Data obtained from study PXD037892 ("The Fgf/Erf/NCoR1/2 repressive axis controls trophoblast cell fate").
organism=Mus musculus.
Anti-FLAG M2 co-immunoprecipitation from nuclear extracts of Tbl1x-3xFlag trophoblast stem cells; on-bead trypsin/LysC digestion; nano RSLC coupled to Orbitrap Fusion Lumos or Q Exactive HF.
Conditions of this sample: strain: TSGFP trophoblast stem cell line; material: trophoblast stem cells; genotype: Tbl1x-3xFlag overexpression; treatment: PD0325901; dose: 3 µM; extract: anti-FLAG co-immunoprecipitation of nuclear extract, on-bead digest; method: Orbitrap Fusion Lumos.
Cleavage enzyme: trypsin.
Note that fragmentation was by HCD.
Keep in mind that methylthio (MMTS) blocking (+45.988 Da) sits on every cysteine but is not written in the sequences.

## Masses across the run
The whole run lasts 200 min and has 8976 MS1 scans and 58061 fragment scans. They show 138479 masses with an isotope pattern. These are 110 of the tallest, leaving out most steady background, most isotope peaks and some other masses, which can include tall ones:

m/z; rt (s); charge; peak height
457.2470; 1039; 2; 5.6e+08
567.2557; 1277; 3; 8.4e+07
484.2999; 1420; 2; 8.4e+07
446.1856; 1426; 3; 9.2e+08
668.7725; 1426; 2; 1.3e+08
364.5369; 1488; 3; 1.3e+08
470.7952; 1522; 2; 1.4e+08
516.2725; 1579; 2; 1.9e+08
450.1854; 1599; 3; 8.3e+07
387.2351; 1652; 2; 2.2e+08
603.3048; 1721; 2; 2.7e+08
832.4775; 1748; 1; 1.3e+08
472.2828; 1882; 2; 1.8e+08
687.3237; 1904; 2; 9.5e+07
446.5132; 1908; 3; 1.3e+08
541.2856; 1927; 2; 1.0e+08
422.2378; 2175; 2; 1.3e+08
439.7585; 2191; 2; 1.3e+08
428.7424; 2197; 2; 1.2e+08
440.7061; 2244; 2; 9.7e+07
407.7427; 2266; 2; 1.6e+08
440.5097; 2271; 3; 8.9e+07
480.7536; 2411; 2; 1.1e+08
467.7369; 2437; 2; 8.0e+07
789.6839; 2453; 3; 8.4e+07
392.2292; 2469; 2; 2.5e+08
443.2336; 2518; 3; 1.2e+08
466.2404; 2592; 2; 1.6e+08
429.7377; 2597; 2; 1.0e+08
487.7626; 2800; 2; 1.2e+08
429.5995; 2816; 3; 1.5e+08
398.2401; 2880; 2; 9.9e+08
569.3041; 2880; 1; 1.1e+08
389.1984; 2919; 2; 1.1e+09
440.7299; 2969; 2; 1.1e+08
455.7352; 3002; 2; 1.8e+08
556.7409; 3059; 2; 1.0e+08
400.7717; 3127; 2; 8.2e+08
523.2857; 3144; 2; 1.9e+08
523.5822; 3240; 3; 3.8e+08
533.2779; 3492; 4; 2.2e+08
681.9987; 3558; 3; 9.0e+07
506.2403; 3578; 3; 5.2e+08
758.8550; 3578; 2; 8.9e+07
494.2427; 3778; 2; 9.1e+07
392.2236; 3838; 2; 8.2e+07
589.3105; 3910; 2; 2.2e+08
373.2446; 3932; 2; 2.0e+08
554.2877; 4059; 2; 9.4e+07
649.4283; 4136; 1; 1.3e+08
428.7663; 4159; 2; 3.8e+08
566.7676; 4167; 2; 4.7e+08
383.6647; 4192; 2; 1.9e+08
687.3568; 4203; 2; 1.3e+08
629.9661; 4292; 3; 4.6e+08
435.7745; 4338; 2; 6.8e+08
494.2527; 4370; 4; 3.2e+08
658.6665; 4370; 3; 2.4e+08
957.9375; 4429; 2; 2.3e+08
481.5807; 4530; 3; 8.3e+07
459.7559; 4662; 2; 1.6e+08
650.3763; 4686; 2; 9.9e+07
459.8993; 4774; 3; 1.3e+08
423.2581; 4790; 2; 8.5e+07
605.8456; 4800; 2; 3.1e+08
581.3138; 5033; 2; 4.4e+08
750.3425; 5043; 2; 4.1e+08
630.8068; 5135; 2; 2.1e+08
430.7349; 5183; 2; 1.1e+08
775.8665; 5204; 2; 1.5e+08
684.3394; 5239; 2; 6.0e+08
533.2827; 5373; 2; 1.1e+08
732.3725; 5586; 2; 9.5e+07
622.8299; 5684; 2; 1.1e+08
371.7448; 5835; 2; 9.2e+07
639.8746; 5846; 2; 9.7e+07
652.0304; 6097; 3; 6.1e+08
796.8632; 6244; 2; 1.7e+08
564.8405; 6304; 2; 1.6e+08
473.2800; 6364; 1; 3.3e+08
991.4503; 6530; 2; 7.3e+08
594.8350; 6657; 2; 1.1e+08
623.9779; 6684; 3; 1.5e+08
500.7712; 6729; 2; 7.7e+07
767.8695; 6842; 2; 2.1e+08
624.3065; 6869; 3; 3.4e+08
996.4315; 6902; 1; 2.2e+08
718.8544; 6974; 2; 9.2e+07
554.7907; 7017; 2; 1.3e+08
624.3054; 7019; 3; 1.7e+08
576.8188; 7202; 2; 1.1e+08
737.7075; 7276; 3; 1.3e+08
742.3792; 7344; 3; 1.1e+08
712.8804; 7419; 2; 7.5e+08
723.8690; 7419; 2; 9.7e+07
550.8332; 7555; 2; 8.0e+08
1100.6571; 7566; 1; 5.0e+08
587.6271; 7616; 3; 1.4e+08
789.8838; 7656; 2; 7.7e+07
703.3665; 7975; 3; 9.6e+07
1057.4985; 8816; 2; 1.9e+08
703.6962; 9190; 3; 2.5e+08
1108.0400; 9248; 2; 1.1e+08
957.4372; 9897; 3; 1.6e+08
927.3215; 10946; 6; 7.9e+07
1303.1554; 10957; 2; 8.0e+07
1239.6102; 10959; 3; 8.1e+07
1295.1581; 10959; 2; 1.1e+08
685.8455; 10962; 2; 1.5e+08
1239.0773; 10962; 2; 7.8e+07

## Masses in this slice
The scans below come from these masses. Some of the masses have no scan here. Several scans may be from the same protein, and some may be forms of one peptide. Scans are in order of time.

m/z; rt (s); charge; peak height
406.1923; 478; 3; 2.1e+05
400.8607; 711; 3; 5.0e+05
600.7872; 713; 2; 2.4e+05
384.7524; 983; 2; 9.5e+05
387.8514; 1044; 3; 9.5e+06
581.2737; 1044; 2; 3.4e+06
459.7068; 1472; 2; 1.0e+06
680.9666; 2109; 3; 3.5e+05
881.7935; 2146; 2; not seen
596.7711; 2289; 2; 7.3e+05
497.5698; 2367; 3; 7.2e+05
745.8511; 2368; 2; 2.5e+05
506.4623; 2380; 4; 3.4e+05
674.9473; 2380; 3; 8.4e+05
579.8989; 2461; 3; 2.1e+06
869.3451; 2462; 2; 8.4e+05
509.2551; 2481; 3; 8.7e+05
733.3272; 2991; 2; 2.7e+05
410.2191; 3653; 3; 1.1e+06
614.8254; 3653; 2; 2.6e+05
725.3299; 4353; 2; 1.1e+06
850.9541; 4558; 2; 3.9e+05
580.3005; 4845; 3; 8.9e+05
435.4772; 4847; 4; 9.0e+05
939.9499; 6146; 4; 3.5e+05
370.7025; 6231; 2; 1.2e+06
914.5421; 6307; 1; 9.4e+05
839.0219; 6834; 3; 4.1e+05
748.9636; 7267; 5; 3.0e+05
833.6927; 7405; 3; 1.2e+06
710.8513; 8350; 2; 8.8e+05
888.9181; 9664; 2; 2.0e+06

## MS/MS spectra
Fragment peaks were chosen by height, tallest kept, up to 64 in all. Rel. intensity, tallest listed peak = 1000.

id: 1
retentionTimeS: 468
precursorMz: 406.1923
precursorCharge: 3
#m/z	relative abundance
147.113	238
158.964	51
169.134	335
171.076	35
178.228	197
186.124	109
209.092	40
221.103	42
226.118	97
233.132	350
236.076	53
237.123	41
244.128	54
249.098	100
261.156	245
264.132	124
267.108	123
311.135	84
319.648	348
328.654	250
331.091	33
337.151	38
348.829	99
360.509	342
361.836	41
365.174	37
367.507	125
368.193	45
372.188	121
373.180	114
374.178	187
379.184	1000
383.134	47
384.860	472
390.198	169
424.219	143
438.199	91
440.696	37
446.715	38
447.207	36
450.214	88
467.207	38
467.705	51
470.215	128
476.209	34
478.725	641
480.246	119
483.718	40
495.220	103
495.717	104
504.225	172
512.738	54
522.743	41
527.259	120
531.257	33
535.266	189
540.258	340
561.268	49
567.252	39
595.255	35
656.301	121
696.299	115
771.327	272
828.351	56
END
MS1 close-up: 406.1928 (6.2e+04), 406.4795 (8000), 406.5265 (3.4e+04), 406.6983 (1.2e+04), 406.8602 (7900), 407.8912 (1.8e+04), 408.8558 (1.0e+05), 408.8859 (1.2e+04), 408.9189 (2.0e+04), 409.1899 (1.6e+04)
Matched peaks: y1 147.113, y2 261.156, y3 390.198, y4 527.259, y4++ 264.132, y5 656.301, y5++ 328.654, y6 771.327, y7++ 450.214, y8++ 478.725, y9++ 535.266, b5 561.268, y2-NH3 244.128, y3-H2O 372.188, y5-H2O++ 319.648, y8-NH3++ 470.215, b6-NH3++ 337.151, a2 233.132, precursor-CH4SO+++ 384.860
Candidate: M[Oxidation]LGKDEHENK
Probability correct: 0.99
Not ruled out: none close

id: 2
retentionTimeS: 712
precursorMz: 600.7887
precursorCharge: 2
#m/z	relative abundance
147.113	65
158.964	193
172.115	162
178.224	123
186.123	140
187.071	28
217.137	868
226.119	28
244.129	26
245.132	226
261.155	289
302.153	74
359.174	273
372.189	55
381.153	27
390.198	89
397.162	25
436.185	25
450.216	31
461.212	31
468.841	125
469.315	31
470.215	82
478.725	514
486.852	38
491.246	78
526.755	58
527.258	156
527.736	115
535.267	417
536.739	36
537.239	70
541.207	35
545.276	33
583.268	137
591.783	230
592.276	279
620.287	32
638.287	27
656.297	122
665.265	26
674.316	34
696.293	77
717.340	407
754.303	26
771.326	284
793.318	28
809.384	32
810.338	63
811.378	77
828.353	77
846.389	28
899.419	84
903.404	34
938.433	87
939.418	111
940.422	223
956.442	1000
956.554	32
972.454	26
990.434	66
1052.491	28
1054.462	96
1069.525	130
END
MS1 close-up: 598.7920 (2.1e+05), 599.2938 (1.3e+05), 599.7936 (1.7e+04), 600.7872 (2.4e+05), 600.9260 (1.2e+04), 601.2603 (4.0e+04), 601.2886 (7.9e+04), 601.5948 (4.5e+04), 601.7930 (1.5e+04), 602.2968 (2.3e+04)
Against scan 1, this peptide measures about 15.99 Da lighter. Shared peaks include that scan's y2, y3, y4, y5, y6, y7++, y8++ and y9++. Shifted by that mass: scan 1's b5 to 545.276.
Matched peaks: y1 147.113, y2 261.155, y3 390.198, y4 527.258, y5 656.297, y6 771.326, y7 899.419, y7++ 450.216, y8 956.442, y8++ 478.725, y9 1069.525, y9++ 535.267, b2 245.132, b3 302.153, b5 545.276, b6 674.316, b7 811.378, b8 940.422, b9 1054.462, b9++ 527.736, y2-NH3 244.129, y3-H2O 372.189, y5-H2O 638.287, y6-NH3 754.303, y8-H2O 938.433, y8-NH3 939.418, y8-NH3++ 470.215, y9-NH3 1052.491, y9-NH3++ 526.755, a2 217.137, precursor-H2O++ 591.783, precursor-NH3++ 592.276, internal-GK 186.123
Candidate: MLGKDEHENK
Probability correct: 0.99
Not ruled out: none close
Likely co-fragmented peptide: QDHQSSQSGEPESQEK/3 at m/z 600.93, with b3 381.153, y4 491.246, y5 620.287, y6 717.340, y7 846.389, y8 903.404, y9 990.434

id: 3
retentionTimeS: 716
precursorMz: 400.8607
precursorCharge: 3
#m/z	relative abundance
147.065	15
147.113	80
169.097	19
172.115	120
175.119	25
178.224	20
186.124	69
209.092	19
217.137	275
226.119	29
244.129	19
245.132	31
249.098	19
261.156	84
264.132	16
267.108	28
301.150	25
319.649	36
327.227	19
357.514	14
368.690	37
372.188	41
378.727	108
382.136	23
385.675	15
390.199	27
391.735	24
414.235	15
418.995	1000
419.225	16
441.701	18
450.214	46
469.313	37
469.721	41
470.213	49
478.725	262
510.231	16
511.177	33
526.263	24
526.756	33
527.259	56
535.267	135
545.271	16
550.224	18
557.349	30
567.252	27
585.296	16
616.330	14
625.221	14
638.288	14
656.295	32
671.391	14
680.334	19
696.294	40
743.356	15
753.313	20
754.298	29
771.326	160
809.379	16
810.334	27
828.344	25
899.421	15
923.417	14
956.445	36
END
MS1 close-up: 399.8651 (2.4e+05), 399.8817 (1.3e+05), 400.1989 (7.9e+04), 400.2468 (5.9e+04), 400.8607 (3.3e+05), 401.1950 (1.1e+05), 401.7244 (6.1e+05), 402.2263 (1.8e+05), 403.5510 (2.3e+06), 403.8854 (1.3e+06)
The same neutral mass as scan 2, in a different charge state and at about the same time. The peaks in common include scan 2's y4, y5, y6, y7, y7++, y8, y8++ and y9++.
Matched peaks: y1 147.113, y2 261.156, y3 390.199, y4 527.259, y4++ 264.132, y5 656.295, y6 771.326, y7 899.421, y7++ 450.214, y8 956.445, y8++ 478.725, y9++ 535.267, b2 245.132, b5 545.271, y2-NH3 244.129, y3-H2O 372.188, y4-NH3 510.231, y5-H2O 638.288, y5-H2O++ 319.649, y6-H2O 753.313, y6-NH3 754.298, y7-NH3++ 441.701, y8-H2O++ 469.721, y8-NH3++ 470.213, y9-H2O++ 526.263, y9-NH3++ 526.756, a2 217.137, internal-GK 186.124, internal-EH-H2O 249.098, internal-EH 267.108, internal-GKD 301.150, internal-DEH 382.136, internal-LGKD 414.235, internal-DEHE 511.177
Candidate: MLGKDEHENK
Probability correct: 0.99
Not ruled out: none close

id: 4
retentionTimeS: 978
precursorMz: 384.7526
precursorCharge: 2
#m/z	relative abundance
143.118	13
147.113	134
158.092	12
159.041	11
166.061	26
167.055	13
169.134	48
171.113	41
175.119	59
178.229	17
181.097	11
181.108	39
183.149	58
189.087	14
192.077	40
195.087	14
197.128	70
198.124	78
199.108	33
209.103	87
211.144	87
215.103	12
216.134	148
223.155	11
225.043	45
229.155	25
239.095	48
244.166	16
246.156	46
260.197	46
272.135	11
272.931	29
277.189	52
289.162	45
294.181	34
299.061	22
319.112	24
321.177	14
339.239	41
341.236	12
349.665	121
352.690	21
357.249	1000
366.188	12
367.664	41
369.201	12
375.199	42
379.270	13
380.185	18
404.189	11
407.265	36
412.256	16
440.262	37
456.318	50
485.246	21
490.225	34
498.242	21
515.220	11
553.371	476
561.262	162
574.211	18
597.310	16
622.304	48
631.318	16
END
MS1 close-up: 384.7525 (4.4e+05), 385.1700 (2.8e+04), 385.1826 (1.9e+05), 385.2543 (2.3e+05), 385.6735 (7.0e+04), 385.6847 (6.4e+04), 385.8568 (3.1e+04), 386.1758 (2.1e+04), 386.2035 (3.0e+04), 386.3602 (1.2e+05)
Matched peaks: y1 147.113, y2 260.197, y3 357.249, y4 456.318, y5 553.371, y5++ 277.189, y6++ 341.236, b2 216.134, b4 412.256, y3-H2O 339.239, b2-H2O 198.124, b2-NH3 199.108, internal-PV-CO 169.134, internal-PL-CO 183.149, internal-PV 197.128, internal-PL 211.144, internal-PVP 294.181, internal-PVPL 407.265
Candidate: SKPVPLK
Probability correct: 0.99
Not ruled out: none close

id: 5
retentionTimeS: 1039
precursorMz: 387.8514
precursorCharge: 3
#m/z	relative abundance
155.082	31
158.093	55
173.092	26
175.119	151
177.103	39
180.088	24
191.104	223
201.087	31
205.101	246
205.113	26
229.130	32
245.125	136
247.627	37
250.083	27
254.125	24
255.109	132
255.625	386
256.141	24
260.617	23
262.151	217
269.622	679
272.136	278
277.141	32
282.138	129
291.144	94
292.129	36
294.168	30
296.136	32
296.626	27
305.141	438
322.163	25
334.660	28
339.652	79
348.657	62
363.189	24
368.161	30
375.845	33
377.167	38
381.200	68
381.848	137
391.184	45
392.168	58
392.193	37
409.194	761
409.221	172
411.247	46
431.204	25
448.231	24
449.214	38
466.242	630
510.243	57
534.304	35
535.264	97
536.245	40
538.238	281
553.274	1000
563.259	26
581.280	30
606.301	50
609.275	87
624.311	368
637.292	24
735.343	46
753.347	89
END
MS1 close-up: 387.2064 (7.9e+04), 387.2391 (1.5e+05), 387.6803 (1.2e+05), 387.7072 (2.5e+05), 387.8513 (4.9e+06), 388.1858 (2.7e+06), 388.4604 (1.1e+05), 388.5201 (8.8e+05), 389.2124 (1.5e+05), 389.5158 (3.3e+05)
Matched peaks: y1 175.119, y2 262.151, y3 409.221, y3++ 205.113, y4 466.242, y5 553.274, y5++ 277.141, y6 624.311, y7 753.347, b2 272.136, b3 409.194, b3++ 205.101, b4 538.238, b4++ 269.622, b5 609.275, b5++ 305.141, b6++ 348.657, b7++ 377.167, y1-NH3 158.093, y2-NH3 245.125, y3-NH3 392.193, y4-H2O 448.231, y4-NH3 449.214, y5-H2O 535.264, y5-NH3 536.245, y6-H2O 606.301, y7-H2O 735.343, b2-H2O 254.125, b2-NH3 255.109, b3-H2O 391.184, b3-NH3 392.168, b4-H2O++ 260.617, b5-H2O++ 296.136, b5-NH3++ 296.626, b6-H2O++ 339.652, b7-H2O++ 368.161, a3 381.200, a4 510.243, a5 581.280, precursor-H2O+++ 381.848, internal-EA-CO 173.092, internal-EA 201.087, internal-SGF 292.129, internal-RH 294.168
Candidate: DRHEASGFSR
Probability correct: 0.99
Not ruled out: none close

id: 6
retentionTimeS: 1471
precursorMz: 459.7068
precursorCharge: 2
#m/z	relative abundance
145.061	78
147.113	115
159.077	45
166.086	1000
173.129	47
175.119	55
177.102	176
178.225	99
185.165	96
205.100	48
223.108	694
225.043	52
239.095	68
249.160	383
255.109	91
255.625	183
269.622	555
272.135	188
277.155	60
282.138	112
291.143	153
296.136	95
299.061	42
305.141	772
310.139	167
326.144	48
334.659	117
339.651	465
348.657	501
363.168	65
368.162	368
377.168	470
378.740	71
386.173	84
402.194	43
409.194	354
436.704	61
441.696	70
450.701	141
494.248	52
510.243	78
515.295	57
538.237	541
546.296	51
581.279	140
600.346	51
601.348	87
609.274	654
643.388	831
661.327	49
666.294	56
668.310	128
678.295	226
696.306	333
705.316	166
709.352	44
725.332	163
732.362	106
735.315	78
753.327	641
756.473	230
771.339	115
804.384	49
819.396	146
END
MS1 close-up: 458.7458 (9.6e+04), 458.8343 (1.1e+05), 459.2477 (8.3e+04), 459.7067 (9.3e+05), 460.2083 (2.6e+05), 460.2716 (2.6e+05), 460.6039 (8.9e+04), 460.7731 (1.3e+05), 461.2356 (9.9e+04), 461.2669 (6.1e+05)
Compared with scan 5, the neutral mass is about 243.13 Da lighter. Recurring here: scan 5's b2, b3, b4, b4++, b5, b5++, b6++ and b7++. Shifted by that mass: scan 5's y3 to 166.086 (y1 here), y4 to 223.108 (y2 here), y5 to 310.139 (y3 here).
Matched peaks: y1 166.086, y2 223.108, y3 310.139, y7++ 402.194, b2 272.135, b3 409.194, b4 538.237, b4++ 269.622, b5 609.274, b5++ 305.141, b6 696.306, b6++ 348.657, b7 753.327, b7++ 377.168, y4-H2O 363.168, b2-NH3 255.109, b5-H2O++ 296.136, b6-H2O 678.295, b6-H2O++ 339.651, b7-H2O 735.315, b7-H2O++ 368.162, a4 510.243, a5 581.279, a6 668.310, a7 725.332, precursor-H2O++ 450.701, internal-SG 145.061, internal-AS 159.077, internal-RHEA 494.248
Candidate: DRHEASGF
Probability correct: 0.99
Not ruled out: none close

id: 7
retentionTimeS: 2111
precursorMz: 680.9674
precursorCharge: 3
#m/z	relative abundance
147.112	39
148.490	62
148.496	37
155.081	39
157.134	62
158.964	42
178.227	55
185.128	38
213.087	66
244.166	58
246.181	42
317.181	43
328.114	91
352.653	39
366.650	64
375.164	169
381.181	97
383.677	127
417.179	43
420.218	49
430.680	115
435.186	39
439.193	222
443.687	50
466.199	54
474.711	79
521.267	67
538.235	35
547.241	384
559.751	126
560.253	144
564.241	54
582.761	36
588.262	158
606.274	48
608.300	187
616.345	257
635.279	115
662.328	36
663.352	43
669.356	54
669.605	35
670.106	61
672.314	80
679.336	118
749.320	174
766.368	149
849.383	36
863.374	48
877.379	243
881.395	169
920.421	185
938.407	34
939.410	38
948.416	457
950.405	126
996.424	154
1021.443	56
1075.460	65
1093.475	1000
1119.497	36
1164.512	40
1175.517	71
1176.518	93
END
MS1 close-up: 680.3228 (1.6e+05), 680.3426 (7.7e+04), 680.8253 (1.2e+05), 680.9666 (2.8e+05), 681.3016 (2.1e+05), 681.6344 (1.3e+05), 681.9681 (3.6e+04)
Matched peaks: y4 420.218, y5 521.267, y6 608.300, y7 679.336, y8 766.368, y9 881.395, y10 996.424, y11 1093.475, y11++ 547.241, y12 1164.512, y12++ 582.761, y18++ 939.410, b4 564.241, b5 635.279, b6 749.320, b6++ 375.164, b7 877.379, b7++ 439.193, b8 948.416, b8++ 474.711, y11-H2O 1075.460, y11-H2O++ 538.235, b6-NH3++ 366.650, b7-NH3++ 430.680, b8-NH3++ 466.199, a7 849.383, a8 920.421, internal-PD 213.087, internal-PDD 328.114
Candidate: YREDANQAPDDSASTTGSR
Probability correct: 0.99
Not ruled out: none close
Likely co-fragmented peptide: ALGPASEQSENEK/2 at m/z 680.32, with y1 147.112, b2 185.128, y5 606.274, y7 863.374, y8 950.405, y9 1021.443, y11 1175.517

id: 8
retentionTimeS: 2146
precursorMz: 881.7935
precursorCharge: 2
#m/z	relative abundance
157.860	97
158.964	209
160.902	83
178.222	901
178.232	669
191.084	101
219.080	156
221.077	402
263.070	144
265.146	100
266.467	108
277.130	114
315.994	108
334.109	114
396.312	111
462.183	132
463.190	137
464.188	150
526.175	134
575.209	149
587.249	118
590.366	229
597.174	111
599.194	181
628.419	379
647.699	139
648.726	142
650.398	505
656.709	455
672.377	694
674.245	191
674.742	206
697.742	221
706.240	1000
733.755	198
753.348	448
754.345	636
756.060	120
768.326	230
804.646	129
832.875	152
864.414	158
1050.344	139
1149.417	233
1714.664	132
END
Matched peaks: -
Candidate: no reliable match

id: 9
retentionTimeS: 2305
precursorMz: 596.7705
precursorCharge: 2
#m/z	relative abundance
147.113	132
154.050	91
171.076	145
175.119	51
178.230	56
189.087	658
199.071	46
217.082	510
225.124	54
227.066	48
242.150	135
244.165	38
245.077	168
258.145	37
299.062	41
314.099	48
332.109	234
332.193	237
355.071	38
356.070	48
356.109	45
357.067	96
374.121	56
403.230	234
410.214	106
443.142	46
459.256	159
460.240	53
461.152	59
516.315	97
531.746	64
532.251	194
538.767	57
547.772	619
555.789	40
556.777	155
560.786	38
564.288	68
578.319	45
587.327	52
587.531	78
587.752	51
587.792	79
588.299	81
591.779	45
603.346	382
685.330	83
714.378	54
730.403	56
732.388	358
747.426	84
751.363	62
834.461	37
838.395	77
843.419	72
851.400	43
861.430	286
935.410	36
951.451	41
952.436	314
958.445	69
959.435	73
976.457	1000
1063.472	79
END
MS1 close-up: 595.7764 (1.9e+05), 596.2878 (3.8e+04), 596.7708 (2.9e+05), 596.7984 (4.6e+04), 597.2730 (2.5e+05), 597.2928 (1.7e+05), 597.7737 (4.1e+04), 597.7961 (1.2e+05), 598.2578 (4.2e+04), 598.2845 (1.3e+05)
Matched peaks: y1 147.113, y3 332.193, y4 403.230, y5 516.315, y6 603.346, y7 732.388, y8 861.430, y9 976.457, b2 217.082, b3 332.109, b4 461.152, y2-NH3 258.145, y7-H2O 714.378, y8-H2O 843.419, y9-H2O 958.445, y9-NH3 959.435, b2-H2O 199.071, b3-H2O 314.099, b4-H2O 443.142, a2 189.087, internal-ED-H2O 227.066, internal-LAG 242.150, internal-ED 245.077, internal-EDE-H2O 356.109, internal-EDE 374.121
Candidate: SEDEESLAGQK
Probability correct: 0.99
Not ruled out: none close

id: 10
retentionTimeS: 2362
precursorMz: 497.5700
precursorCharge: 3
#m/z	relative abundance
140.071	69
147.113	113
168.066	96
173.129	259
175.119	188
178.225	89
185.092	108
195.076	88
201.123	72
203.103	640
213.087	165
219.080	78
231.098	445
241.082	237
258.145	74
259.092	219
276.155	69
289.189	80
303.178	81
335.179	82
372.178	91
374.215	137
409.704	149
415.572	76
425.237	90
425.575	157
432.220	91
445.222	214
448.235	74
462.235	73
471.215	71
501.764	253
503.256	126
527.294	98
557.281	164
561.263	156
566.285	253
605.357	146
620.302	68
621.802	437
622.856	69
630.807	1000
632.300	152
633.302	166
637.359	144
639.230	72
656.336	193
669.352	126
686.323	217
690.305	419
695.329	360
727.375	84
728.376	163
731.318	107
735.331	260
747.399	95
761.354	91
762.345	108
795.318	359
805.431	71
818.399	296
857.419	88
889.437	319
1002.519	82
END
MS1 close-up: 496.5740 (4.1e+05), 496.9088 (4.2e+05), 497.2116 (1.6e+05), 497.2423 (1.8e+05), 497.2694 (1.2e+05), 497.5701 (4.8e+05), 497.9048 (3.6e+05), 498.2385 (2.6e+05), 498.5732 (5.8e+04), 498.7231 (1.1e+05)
Matched peaks: y1 175.119, y3 432.220, y4 561.263, y5 690.305, y6 818.399, y6++ 409.704, y7 889.437, y7++ 445.222, y8 1002.519, y8++ 501.764, y9++ 566.285, y10++ 630.807, y11++ 695.329, b2 231.098, y9-H2O++ 557.281, y10-H2O++ 621.802, y11-H2O++ 686.323, b2-H2O 213.087, a2 203.103, internal-EE-H2O 241.082, internal-KE 258.145, internal-EE 259.092, internal-EEL 372.178
Candidate: TEEELAKEEQER
Probability correct: 0.99
Not ruled out: none close
Likely co-fragmented peptide: RQLEEAEEEAQR/3 at m/z 496.57, with y2 303.178, y3 374.215, y4 503.256, b4 527.294, y5 632.300, b5 656.336, b6 727.375

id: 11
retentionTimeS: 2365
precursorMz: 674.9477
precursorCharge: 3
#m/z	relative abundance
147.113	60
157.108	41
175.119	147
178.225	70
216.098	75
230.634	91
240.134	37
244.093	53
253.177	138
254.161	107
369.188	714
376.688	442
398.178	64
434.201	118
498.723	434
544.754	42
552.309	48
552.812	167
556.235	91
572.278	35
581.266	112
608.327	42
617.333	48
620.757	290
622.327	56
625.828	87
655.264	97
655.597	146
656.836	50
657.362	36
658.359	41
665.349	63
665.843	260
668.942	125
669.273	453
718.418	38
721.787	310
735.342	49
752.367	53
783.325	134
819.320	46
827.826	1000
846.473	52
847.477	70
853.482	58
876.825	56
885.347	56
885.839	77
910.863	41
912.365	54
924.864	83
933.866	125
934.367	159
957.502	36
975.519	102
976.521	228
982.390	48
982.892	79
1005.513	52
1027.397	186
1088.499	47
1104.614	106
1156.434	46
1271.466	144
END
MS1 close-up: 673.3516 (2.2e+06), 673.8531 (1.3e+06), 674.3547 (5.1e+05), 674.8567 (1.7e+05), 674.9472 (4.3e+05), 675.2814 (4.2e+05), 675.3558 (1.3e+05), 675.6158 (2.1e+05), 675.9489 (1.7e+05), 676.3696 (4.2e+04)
Matched peaks: y1 175.119, y3++ 230.634, y5 752.367, y5++ 376.688, y6++ 434.201, y7++ 498.723, y8++ 556.235, y9++ 620.757, y11++ 721.787, y13++ 827.826, y14++ 885.347, y15++ 933.866, b2 254.161, b3 369.188, b5 581.266, b7 783.325, b8 912.365, b9 1027.397, b10 1156.434, b11 1271.466, b15++ 924.864, y1-H2O 157.108, y4-NH3 572.278, y5-NH3 735.342, y13-NH3++ 819.320, y14-NH3++ 876.825, precursor-H2O+++ 668.942, precursor-NH3+++ 669.273, y15++ M+1 934.367
Candidate: RPDPDSDEDEDYERER
Probability correct: 0.99
Not ruled out: none close

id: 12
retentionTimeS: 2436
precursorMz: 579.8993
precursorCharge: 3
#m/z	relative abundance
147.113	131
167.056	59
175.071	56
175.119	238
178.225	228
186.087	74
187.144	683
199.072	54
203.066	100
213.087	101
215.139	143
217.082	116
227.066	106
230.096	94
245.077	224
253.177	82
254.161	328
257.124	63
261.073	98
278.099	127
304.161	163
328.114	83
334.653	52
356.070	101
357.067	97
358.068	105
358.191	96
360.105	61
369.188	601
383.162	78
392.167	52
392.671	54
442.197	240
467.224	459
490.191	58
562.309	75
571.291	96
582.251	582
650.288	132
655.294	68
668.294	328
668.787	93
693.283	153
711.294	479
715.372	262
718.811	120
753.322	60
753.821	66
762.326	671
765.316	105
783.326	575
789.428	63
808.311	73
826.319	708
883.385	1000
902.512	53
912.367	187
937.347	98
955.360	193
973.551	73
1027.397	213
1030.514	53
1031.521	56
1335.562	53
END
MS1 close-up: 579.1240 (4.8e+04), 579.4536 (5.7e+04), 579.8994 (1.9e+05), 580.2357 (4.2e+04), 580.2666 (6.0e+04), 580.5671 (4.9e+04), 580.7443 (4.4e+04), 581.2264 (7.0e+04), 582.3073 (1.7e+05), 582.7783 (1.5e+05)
Relative to scan 11, the neutral mass is about 285.15 Da lighter. Recurring here: scan 11's b2, b3, b7, b8, b9 and y1. Shifted by that mass: scan 11's y5 to 467.224 (y3 here).
Matched peaks: y1 175.119, y2 304.161, y3 467.224, y4 582.251, y5 711.294, y6 826.319, y7 955.360, b2 254.161, b3 369.188, b6 668.294, b6++ 334.653, b7 783.326, b7++ 392.167, b8 912.367, b9 1027.397, y5-H2O 693.283, y6-H2O 808.311, y7-H2O 937.347, b6-H2O 650.288, b7-H2O 765.316, b7-H2O++ 383.162, internal-DS-CO 175.071, internal-DS 203.066, internal-PD 213.087, internal-DE-CO 217.082, internal-DE-H2O 227.066, internal-DE 245.077, internal-DPD 328.114, internal-DED 360.105
Candidate: RPDPDSDEDEDYER
Probability correct: 0.99
Not ruled out: none close

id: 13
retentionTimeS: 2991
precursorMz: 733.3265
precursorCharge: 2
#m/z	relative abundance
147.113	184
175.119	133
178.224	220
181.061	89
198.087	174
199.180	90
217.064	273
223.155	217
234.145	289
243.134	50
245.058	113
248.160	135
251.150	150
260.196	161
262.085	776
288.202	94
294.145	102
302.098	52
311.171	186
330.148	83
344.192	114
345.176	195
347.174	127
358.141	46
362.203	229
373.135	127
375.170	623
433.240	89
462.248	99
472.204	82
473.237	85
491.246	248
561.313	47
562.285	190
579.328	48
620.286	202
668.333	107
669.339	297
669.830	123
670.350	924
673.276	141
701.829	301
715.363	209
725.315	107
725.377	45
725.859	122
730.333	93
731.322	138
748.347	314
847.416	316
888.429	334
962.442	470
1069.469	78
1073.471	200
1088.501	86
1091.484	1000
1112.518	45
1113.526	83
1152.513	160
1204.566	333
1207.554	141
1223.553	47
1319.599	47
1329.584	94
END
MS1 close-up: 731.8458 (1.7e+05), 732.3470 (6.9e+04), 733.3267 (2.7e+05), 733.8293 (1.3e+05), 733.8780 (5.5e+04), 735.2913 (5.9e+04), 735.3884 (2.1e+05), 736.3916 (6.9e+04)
Matched peaks: y1 147.113, y2 234.145, y3 362.203, y4 491.246, y5 620.286, y6 748.347, y7 847.416, y8 962.442, y9 1091.484, y10 1204.566, b2 262.085, b3 375.170, y3-H2O 344.192, y3-NH3 345.176, y4-H2O 473.237, y6-H2O 730.333, y6-NH3 731.322, y9-H2O 1073.471, b2-CH4SO 198.087, b2-NH3 245.058, b3-CH4SO 311.171, b3-NH3 358.141, a3 347.174, internal-IE 243.134, internal-NIED 472.204
Candidate: M[Oxidation]NIEDVQEEQSK
Probability correct: 0.99
Not ruled out: none close
Likely co-fragmented peptide: LIQSHPESAEDLK/2 at m/z 733.88, with y2 260.196, b5 579.328, y8 888.429, y10 1112.518, b11 1207.554

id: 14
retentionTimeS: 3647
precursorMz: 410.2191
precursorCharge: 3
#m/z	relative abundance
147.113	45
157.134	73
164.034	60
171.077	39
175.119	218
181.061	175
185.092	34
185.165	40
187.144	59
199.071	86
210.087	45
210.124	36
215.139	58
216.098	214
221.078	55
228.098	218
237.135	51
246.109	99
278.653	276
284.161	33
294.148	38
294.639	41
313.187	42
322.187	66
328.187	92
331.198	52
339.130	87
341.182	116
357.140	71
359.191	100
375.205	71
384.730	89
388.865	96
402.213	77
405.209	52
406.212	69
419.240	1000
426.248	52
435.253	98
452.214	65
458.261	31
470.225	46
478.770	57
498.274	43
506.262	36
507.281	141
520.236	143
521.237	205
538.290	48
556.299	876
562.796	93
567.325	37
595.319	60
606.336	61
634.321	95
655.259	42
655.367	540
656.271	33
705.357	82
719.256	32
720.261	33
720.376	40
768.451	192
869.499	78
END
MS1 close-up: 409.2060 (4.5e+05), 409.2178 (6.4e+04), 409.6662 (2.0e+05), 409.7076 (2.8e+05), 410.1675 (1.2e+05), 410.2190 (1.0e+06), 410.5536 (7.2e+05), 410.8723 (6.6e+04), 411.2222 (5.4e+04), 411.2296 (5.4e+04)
Matched peaks: y1 175.119, y2 322.187, y3 419.240, y3++ 210.124, y4 556.299, y4++ 278.653, y5 655.367, y5++ 328.187, y6 768.451, y6++ 384.730, y7 869.499, y7++ 435.253, y8++ 478.770, y9++ 507.281, b2 216.098, y3-NH3 402.213, y4-H2O 538.290, y7-H2O++ 426.248, y9-H2O++ 498.274, y10-NH3++ 562.796, b2-NH3 199.071, internal-TL-CO 187.144, internal-TL 215.139, internal-GST-H2O 228.098, internal-VH 237.135, internal-GST 246.109, internal-GSTL 359.191
Candidate: SQGSTLVHPFR
Probability correct: 0.99
Not ruled out: none close

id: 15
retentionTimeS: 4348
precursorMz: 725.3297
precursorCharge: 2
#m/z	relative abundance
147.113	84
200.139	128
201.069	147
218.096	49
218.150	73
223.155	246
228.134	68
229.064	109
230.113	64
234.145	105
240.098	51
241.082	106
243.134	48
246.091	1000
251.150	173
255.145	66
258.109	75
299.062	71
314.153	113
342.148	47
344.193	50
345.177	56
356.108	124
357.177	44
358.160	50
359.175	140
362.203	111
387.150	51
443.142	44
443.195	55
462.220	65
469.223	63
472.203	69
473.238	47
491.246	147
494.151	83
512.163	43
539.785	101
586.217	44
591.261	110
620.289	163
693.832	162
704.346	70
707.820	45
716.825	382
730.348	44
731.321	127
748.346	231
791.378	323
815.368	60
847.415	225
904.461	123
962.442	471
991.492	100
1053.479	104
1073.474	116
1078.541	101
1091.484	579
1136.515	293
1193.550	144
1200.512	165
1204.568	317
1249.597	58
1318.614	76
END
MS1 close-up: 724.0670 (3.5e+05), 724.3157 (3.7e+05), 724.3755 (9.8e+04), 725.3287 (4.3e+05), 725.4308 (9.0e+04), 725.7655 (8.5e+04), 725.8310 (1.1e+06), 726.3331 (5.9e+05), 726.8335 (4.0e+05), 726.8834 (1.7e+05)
Against scan 13, the neutral mass is about 15.99 Da lighter. Shared peaks include scan 13's y3, y4, y5, y6, y7, y8, y9 and y10. Shifted by that mass: scan 13's b2 to 246.091, b3 to 359.175.
Matched peaks: y1 147.113, y2 234.145, y3 362.203, y4 491.246, y5 620.289, y6 748.346, y7 847.415, y8 962.442, y9 1091.484, y10 1204.568, y11 1318.614, b2 246.091, b3 359.175, y3-H2O 344.193, y3-NH3 345.177, y4-H2O 473.238, y6-NH3 731.321, y9-H2O 1073.474, b2-NH3 229.064, b3-NH3 342.148, b5-NH3 586.217, a2 218.096, internal-NI-CO 200.139, internal-NI 228.134, internal-QE-CO 230.113, internal-QE-H2O 240.098, internal-IE 243.134, internal-QE 258.109, internal-NIE 357.177, internal-IED 358.160, internal-QEE 387.150, internal-NIED 472.203
Candidate: MNIEDVQEEQSK
Probability correct: 0.99
Not ruled out: none close

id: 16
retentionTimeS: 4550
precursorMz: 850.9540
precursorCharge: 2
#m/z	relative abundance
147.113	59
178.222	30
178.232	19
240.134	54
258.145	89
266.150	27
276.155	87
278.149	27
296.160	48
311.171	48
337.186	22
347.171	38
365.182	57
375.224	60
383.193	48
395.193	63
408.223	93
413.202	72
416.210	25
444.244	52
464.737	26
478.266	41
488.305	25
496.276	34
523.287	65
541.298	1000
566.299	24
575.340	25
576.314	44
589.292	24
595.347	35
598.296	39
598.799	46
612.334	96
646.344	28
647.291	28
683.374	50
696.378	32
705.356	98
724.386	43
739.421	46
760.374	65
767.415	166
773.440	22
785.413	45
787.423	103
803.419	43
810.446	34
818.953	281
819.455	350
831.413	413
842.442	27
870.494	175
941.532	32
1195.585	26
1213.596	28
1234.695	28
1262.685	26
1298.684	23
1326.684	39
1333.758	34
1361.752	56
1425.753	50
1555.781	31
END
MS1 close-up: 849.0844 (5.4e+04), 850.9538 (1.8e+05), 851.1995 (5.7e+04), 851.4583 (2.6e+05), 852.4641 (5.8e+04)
Matched peaks: y1 147.113, y2 276.155, y3 375.224, y4 488.305, y5 575.340, y7 773.440, y8 870.494, y9 941.532, b7 647.291, b8 760.374, b9 831.413, b9++ 416.210, b10++ 464.737, b13 1213.596, b14 1326.684, b15 1425.753, y2-H2O 258.145, b8-CH4SO 696.378, b9-CH4SO 767.415, b13-H2O 1195.585, b13-H2O++ 598.296, b14-CH4SO 1262.685, b15-CH4SO 1361.752, a9 803.419, a14 1298.684, precursor-CH4SO++ 818.953, precursor-NH3++ 842.442, internal-APP 266.150, internal-PPT-H2O 278.149, internal-PPT 296.160, internal-PPTS 383.193, internal-PPTSL 496.276, internal-PPTSLV 595.347, b13-H2O++ M+1 598.799, precursor-CH4SO++ M+1 819.455
Candidate: RSM[Oxidation]GGAAIAPPTSLVEK
Probability correct: 0.99
Not ruled out: none close

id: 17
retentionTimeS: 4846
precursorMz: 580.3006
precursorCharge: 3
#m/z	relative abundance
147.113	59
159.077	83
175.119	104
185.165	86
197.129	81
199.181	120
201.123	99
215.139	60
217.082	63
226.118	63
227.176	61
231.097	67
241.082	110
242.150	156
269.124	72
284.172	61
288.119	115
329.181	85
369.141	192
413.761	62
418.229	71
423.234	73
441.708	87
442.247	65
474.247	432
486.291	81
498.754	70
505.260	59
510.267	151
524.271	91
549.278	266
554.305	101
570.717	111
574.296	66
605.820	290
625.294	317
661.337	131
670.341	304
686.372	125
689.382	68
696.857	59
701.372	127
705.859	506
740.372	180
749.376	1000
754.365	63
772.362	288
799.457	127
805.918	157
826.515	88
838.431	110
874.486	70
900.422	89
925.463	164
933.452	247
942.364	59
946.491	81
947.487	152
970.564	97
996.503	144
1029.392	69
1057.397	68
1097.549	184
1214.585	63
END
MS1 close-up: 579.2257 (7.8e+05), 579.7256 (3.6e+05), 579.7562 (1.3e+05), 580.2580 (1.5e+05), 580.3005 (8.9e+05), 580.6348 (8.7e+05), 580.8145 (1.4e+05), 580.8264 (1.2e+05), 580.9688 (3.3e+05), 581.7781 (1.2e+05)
Matched peaks: y1 147.113, y2 284.172, y6 554.305, y7 701.372, y8 838.431, y9 925.463, y10 996.503, y10++ 498.754, y11 1097.549, y11++ 549.278, y12++ 605.820, y13++ 670.341, y14++ 705.859, y15++ 749.376, y16++ 805.918, b3 242.150, b4 329.181, y4-NH3 423.234, y13-H2O++ 661.337, y14-H2O++ 696.857, y15-H2O++ 740.372, precursor-H2O+++ 574.296, internal-SA 159.077, internal-LT-H2O 197.129, internal-LS 201.123, internal-LT 215.139, internal-SAE 288.119
Candidate: GALSAELTASHFGGGVHK
Probability correct: 0.99
Not ruled out: none close

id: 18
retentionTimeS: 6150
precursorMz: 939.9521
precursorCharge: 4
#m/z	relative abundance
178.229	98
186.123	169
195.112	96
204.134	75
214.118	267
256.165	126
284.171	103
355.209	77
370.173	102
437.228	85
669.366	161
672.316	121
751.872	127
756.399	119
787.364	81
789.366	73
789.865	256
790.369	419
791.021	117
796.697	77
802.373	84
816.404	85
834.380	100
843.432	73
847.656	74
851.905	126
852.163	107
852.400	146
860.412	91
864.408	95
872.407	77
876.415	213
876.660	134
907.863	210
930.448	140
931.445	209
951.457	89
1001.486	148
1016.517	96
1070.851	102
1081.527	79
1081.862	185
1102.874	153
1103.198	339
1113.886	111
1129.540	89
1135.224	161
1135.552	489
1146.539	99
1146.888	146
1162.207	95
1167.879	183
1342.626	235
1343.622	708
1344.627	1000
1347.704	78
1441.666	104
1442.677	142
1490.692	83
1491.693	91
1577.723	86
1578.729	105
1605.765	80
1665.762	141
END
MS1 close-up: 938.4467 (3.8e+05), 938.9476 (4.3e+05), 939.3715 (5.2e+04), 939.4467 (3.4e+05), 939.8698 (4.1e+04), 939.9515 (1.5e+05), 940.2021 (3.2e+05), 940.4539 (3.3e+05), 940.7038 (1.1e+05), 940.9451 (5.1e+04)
Matched peaks: y2 284.171, y3 355.209, y7 669.366, y8 816.404, y9 930.448, y10 1001.486, y17++ 852.400, y19++ 951.457, y32+++ 1167.879, b3 256.165
Candidate: AAIPPPVYEEPDRPRS[Phospho]PTGPSNSFLANM[Oxidation]GGTVAHK
Probability correct: 0.60
Not ruled out: none close

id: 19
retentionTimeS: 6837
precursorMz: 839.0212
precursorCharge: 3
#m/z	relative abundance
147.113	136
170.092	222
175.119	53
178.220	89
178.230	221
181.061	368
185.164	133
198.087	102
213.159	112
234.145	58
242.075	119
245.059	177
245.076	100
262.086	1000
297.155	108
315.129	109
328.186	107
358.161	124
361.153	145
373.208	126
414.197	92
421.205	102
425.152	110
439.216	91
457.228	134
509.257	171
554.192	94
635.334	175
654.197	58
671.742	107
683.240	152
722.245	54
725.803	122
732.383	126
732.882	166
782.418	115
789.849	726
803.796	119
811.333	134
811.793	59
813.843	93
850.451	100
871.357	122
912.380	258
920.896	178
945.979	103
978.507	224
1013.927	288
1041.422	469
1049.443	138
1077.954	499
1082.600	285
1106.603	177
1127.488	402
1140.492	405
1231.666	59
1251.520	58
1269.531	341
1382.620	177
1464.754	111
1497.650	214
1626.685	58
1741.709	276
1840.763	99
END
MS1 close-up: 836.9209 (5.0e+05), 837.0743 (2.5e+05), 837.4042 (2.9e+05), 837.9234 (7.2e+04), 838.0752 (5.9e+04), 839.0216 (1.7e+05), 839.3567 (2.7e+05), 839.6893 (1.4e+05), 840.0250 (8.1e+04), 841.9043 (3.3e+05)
Matched peaks: y1 147.113, y3 425.152, y4 554.192, y5 683.240, y6 811.333, y7 912.380, y8 1041.422, y9 1140.492, y10 1269.531, y11 1382.620, y12 1497.650, y13 1626.685, y13++ 813.843, y14 1741.709, y14++ 871.357, y15 1840.763, y15++ 920.896, y17++ 1013.927, y18++ 1049.443, y19++ 1077.954, y20++ 1127.488, b2 262.086, b3 361.153, y10-H2O 1251.520, b2-CH4SO 198.087, b2-NH3 245.059, b3-CH4SO 297.155, internal-DE 245.076, internal-GAGE 315.129, internal-EDL 358.161, internal-DLEV 457.228
Candidate: NM[Oxidation]VGAGEVDEDLEVETKEECEK
Probability correct: 0.99
Not ruled out: none close

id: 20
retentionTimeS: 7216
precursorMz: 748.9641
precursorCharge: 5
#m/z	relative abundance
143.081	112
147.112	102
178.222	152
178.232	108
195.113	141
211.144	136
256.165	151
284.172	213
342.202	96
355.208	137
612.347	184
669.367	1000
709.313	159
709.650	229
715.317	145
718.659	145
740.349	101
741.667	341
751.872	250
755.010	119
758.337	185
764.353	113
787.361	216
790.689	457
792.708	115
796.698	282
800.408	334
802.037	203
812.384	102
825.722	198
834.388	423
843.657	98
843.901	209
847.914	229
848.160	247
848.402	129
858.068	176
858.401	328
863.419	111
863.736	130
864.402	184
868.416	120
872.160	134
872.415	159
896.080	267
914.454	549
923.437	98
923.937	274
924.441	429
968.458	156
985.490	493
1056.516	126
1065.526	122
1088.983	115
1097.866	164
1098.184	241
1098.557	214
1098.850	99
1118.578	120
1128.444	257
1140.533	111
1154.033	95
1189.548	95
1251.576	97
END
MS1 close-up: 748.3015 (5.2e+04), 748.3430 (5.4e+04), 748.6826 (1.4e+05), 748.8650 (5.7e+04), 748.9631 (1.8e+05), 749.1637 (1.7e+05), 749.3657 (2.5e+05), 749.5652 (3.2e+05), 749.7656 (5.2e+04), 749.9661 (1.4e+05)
Matched peaks: y1 147.112, y2 284.172, y3 355.208, y6 612.347, y7 669.367, y8 800.408, y9 914.454, y10 985.490, b2 143.081, b3 256.165, y10-NH3 968.458
Candidate: AAIPPPVYEEPDRPRS[Phospho]PTGPSNSFLANMGGTVAHK
Probability correct: 0.60
Not ruled out: AAIPPPVYEEPDRPRSPTGPS[Phospho]NSFLANMGGTVAHK (0.15); AAIPPPVYEEPDRPRSPTGPSNS[Phospho]FLANMGGTVAHK (0.10)
Same sequence; the site is what is uncertain.

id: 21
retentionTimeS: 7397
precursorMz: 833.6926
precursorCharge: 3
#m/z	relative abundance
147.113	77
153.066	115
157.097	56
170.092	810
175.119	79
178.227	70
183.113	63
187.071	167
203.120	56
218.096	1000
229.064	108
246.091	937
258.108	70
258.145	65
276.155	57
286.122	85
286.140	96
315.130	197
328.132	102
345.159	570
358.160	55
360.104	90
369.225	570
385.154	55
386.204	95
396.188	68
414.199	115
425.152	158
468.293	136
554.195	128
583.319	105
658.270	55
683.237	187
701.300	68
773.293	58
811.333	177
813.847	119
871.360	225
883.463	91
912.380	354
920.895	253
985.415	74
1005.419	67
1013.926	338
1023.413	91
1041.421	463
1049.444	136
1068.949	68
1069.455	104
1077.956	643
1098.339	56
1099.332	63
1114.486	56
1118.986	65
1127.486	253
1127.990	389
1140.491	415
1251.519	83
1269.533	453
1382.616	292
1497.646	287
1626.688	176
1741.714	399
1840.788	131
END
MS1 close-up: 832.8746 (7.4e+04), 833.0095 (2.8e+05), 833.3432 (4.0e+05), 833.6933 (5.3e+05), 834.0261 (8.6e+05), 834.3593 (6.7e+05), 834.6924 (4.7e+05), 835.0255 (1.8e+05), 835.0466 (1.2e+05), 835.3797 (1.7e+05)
Against scan 19, this peptide measures about 15.99 Da lighter. Recurring here: scan 19's y14, y14++, y15, y15++, y17++, y18++, y19++ and y20++. Shifted by that mass: that scan's b3 to 345.159.
Matched peaks: y1 147.113, y2 276.155, y3 425.152, y4 554.195, y5 683.237, y6 811.333, y7 912.380, y8 1041.421, y9 1140.491, y10 1269.533, y11 1382.616, y12 1497.646, y13 1626.688, y13++ 813.847, y14 1741.714, y14++ 871.360, y15 1840.788, y15++ 920.895, y16++ 985.415, y17++ 1013.926, y18++ 1049.444, y19++ 1077.956, y20++ 1127.486, b2 246.091, b3 345.159, y2-H2O 258.145, y8-H2O 1023.413, y10-H2O 1251.519, y17-NH3++ 1005.419, y19-H2O++ 1068.949, y20-NH3++ 1118.986, b2-NH3 229.064, b3-NH3 328.132, b4-NH3 385.154, a2 218.096, internal-VG 157.097, internal-GE 187.071, internal-AGE 258.108, internal-GEV 286.140, internal-GAGE 315.130, internal-EDL 358.160, internal-DED 360.104, y19-H2O++ M+1 1069.455, y20++ M+1 1127.990
Candidate: NMVGAGEVDEDLEVETKEECEK
Probability correct: 0.99
Not ruled out: none close

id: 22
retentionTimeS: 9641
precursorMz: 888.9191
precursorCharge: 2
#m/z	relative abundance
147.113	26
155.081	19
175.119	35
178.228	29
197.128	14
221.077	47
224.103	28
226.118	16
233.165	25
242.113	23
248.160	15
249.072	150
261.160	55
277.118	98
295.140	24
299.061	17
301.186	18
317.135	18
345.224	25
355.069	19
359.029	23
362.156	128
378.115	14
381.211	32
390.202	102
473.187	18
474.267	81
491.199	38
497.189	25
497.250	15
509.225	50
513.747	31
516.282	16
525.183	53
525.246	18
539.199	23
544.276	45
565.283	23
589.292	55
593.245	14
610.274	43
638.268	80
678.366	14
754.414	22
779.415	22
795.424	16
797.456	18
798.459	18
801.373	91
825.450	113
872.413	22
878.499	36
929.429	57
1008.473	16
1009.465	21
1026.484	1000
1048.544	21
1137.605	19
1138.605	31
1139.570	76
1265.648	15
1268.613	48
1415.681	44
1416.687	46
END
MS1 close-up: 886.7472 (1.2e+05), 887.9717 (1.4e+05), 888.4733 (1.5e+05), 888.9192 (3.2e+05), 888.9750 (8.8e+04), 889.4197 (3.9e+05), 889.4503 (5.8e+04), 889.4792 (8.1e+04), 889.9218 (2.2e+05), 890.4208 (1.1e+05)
Matched peaks: y1 175.119, y3 345.224, y4 474.267, y5 589.292, y7 801.373, y8 872.413, y9 929.429, y10 1026.484, y10++ 513.747, y11 1139.570, y12 1268.613, y13 1415.681, b2 249.072, b3 362.156, b4 509.225, b5 638.268, y10-H2O 1008.473, y10-NH3 1009.465, a2 221.077, a5 610.274, internal-PG 155.081, internal-PGA 226.118, internal-IF-CO 233.165, internal-IF 261.160, internal-FE 277.118, internal-IFE 390.202, y13 M+1 1416.687
Candidate: CVIFEIPGAPDDEAVR
Probability correct: 0.99
Not ruled out: none close

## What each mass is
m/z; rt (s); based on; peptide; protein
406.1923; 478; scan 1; M[Oxidation]LGKDEHENK; Nop14
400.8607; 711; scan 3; MLGKDEHENK; Nop14
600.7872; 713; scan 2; MLGKDEHENK; Nop14
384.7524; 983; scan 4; SKPVPLK; Nop14
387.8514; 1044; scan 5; DRHEASGFSR; Rbm17
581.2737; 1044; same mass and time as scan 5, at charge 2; DRHEASGFSR; Rbm17
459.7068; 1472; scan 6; DRHEASGF; Rbm17
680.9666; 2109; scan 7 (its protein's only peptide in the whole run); YREDANQAPDDSASTTGSR; Zbtb1 (rests on one peptide)
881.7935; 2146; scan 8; unassigned; -
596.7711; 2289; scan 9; SEDEESLAGQK; Mcrs1
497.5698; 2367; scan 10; TEEELAKEEQER; Nop14
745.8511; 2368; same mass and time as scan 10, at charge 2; TEEELAKEEQER; Nop14
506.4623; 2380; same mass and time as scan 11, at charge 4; RPDPDSDEDEDYERER; Rbm17
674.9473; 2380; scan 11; RPDPDSDEDEDYERER; Rbm17
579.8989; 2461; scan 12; RPDPDSDEDEDYER; Rbm17
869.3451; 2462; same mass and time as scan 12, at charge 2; RPDPDSDEDEDYER; Rbm17
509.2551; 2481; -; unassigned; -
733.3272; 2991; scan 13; M[Oxidation]NIEDVQEEQSK; Nop14
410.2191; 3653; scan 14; SQGSTLVHPFR; Nop14
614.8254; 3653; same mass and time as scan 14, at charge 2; SQGSTLVHPFR; Nop14
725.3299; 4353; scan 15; MNIEDVQEEQSK; Nop14
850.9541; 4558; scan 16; RSM[Oxidation]GGAAIAPPTSLVEK; Rbm17
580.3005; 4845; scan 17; GALSAELTASHFGGGVHK; Nop14
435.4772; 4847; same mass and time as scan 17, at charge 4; GALSAELTASHFGGGVHK; Nop14
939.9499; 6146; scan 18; AAIPPPVYEEPDRPRS[Phospho]PTGPSNSFLANM[Oxidation]GGTVAHK (uncertain); Rbm17, if the peptide is right
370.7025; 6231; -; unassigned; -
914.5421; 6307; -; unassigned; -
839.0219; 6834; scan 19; NM[Oxidation]VGAGEVDEDLEVETKEECEK; Rbm17
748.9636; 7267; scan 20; AAIPPPVYEEPDRPRS[Phospho]PTGPSNSFLANMGGTVAHK (uncertain); Rbm17, if the peptide is right
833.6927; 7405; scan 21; NMVGAGEVDEDLEVETKEECEK; Rbm17
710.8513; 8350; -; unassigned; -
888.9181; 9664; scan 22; CVIFEIPGAPDDEAVR; Rbm17

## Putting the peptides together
- Scans 1, 2, 3, 4, 10, 13, 14, 15 and 17: 6 peptides of Nucleolar protein 14 (Nop14, Q8R3N1). These scans cover residues 154-171, 272-283, 295-304, 336-347, 632-642 and 761-767 of its 860 residues.
- Scans 5, 6, 11, 12, 16, 19, 21 and 22: 7 peptides of Splicing factor 45 (Rbm17, Q8JZX4). These scans cover residues 140-165, 168-184, 315-336 and 343-358 of its 405 residues. Scans 18 and 20 may belong here too.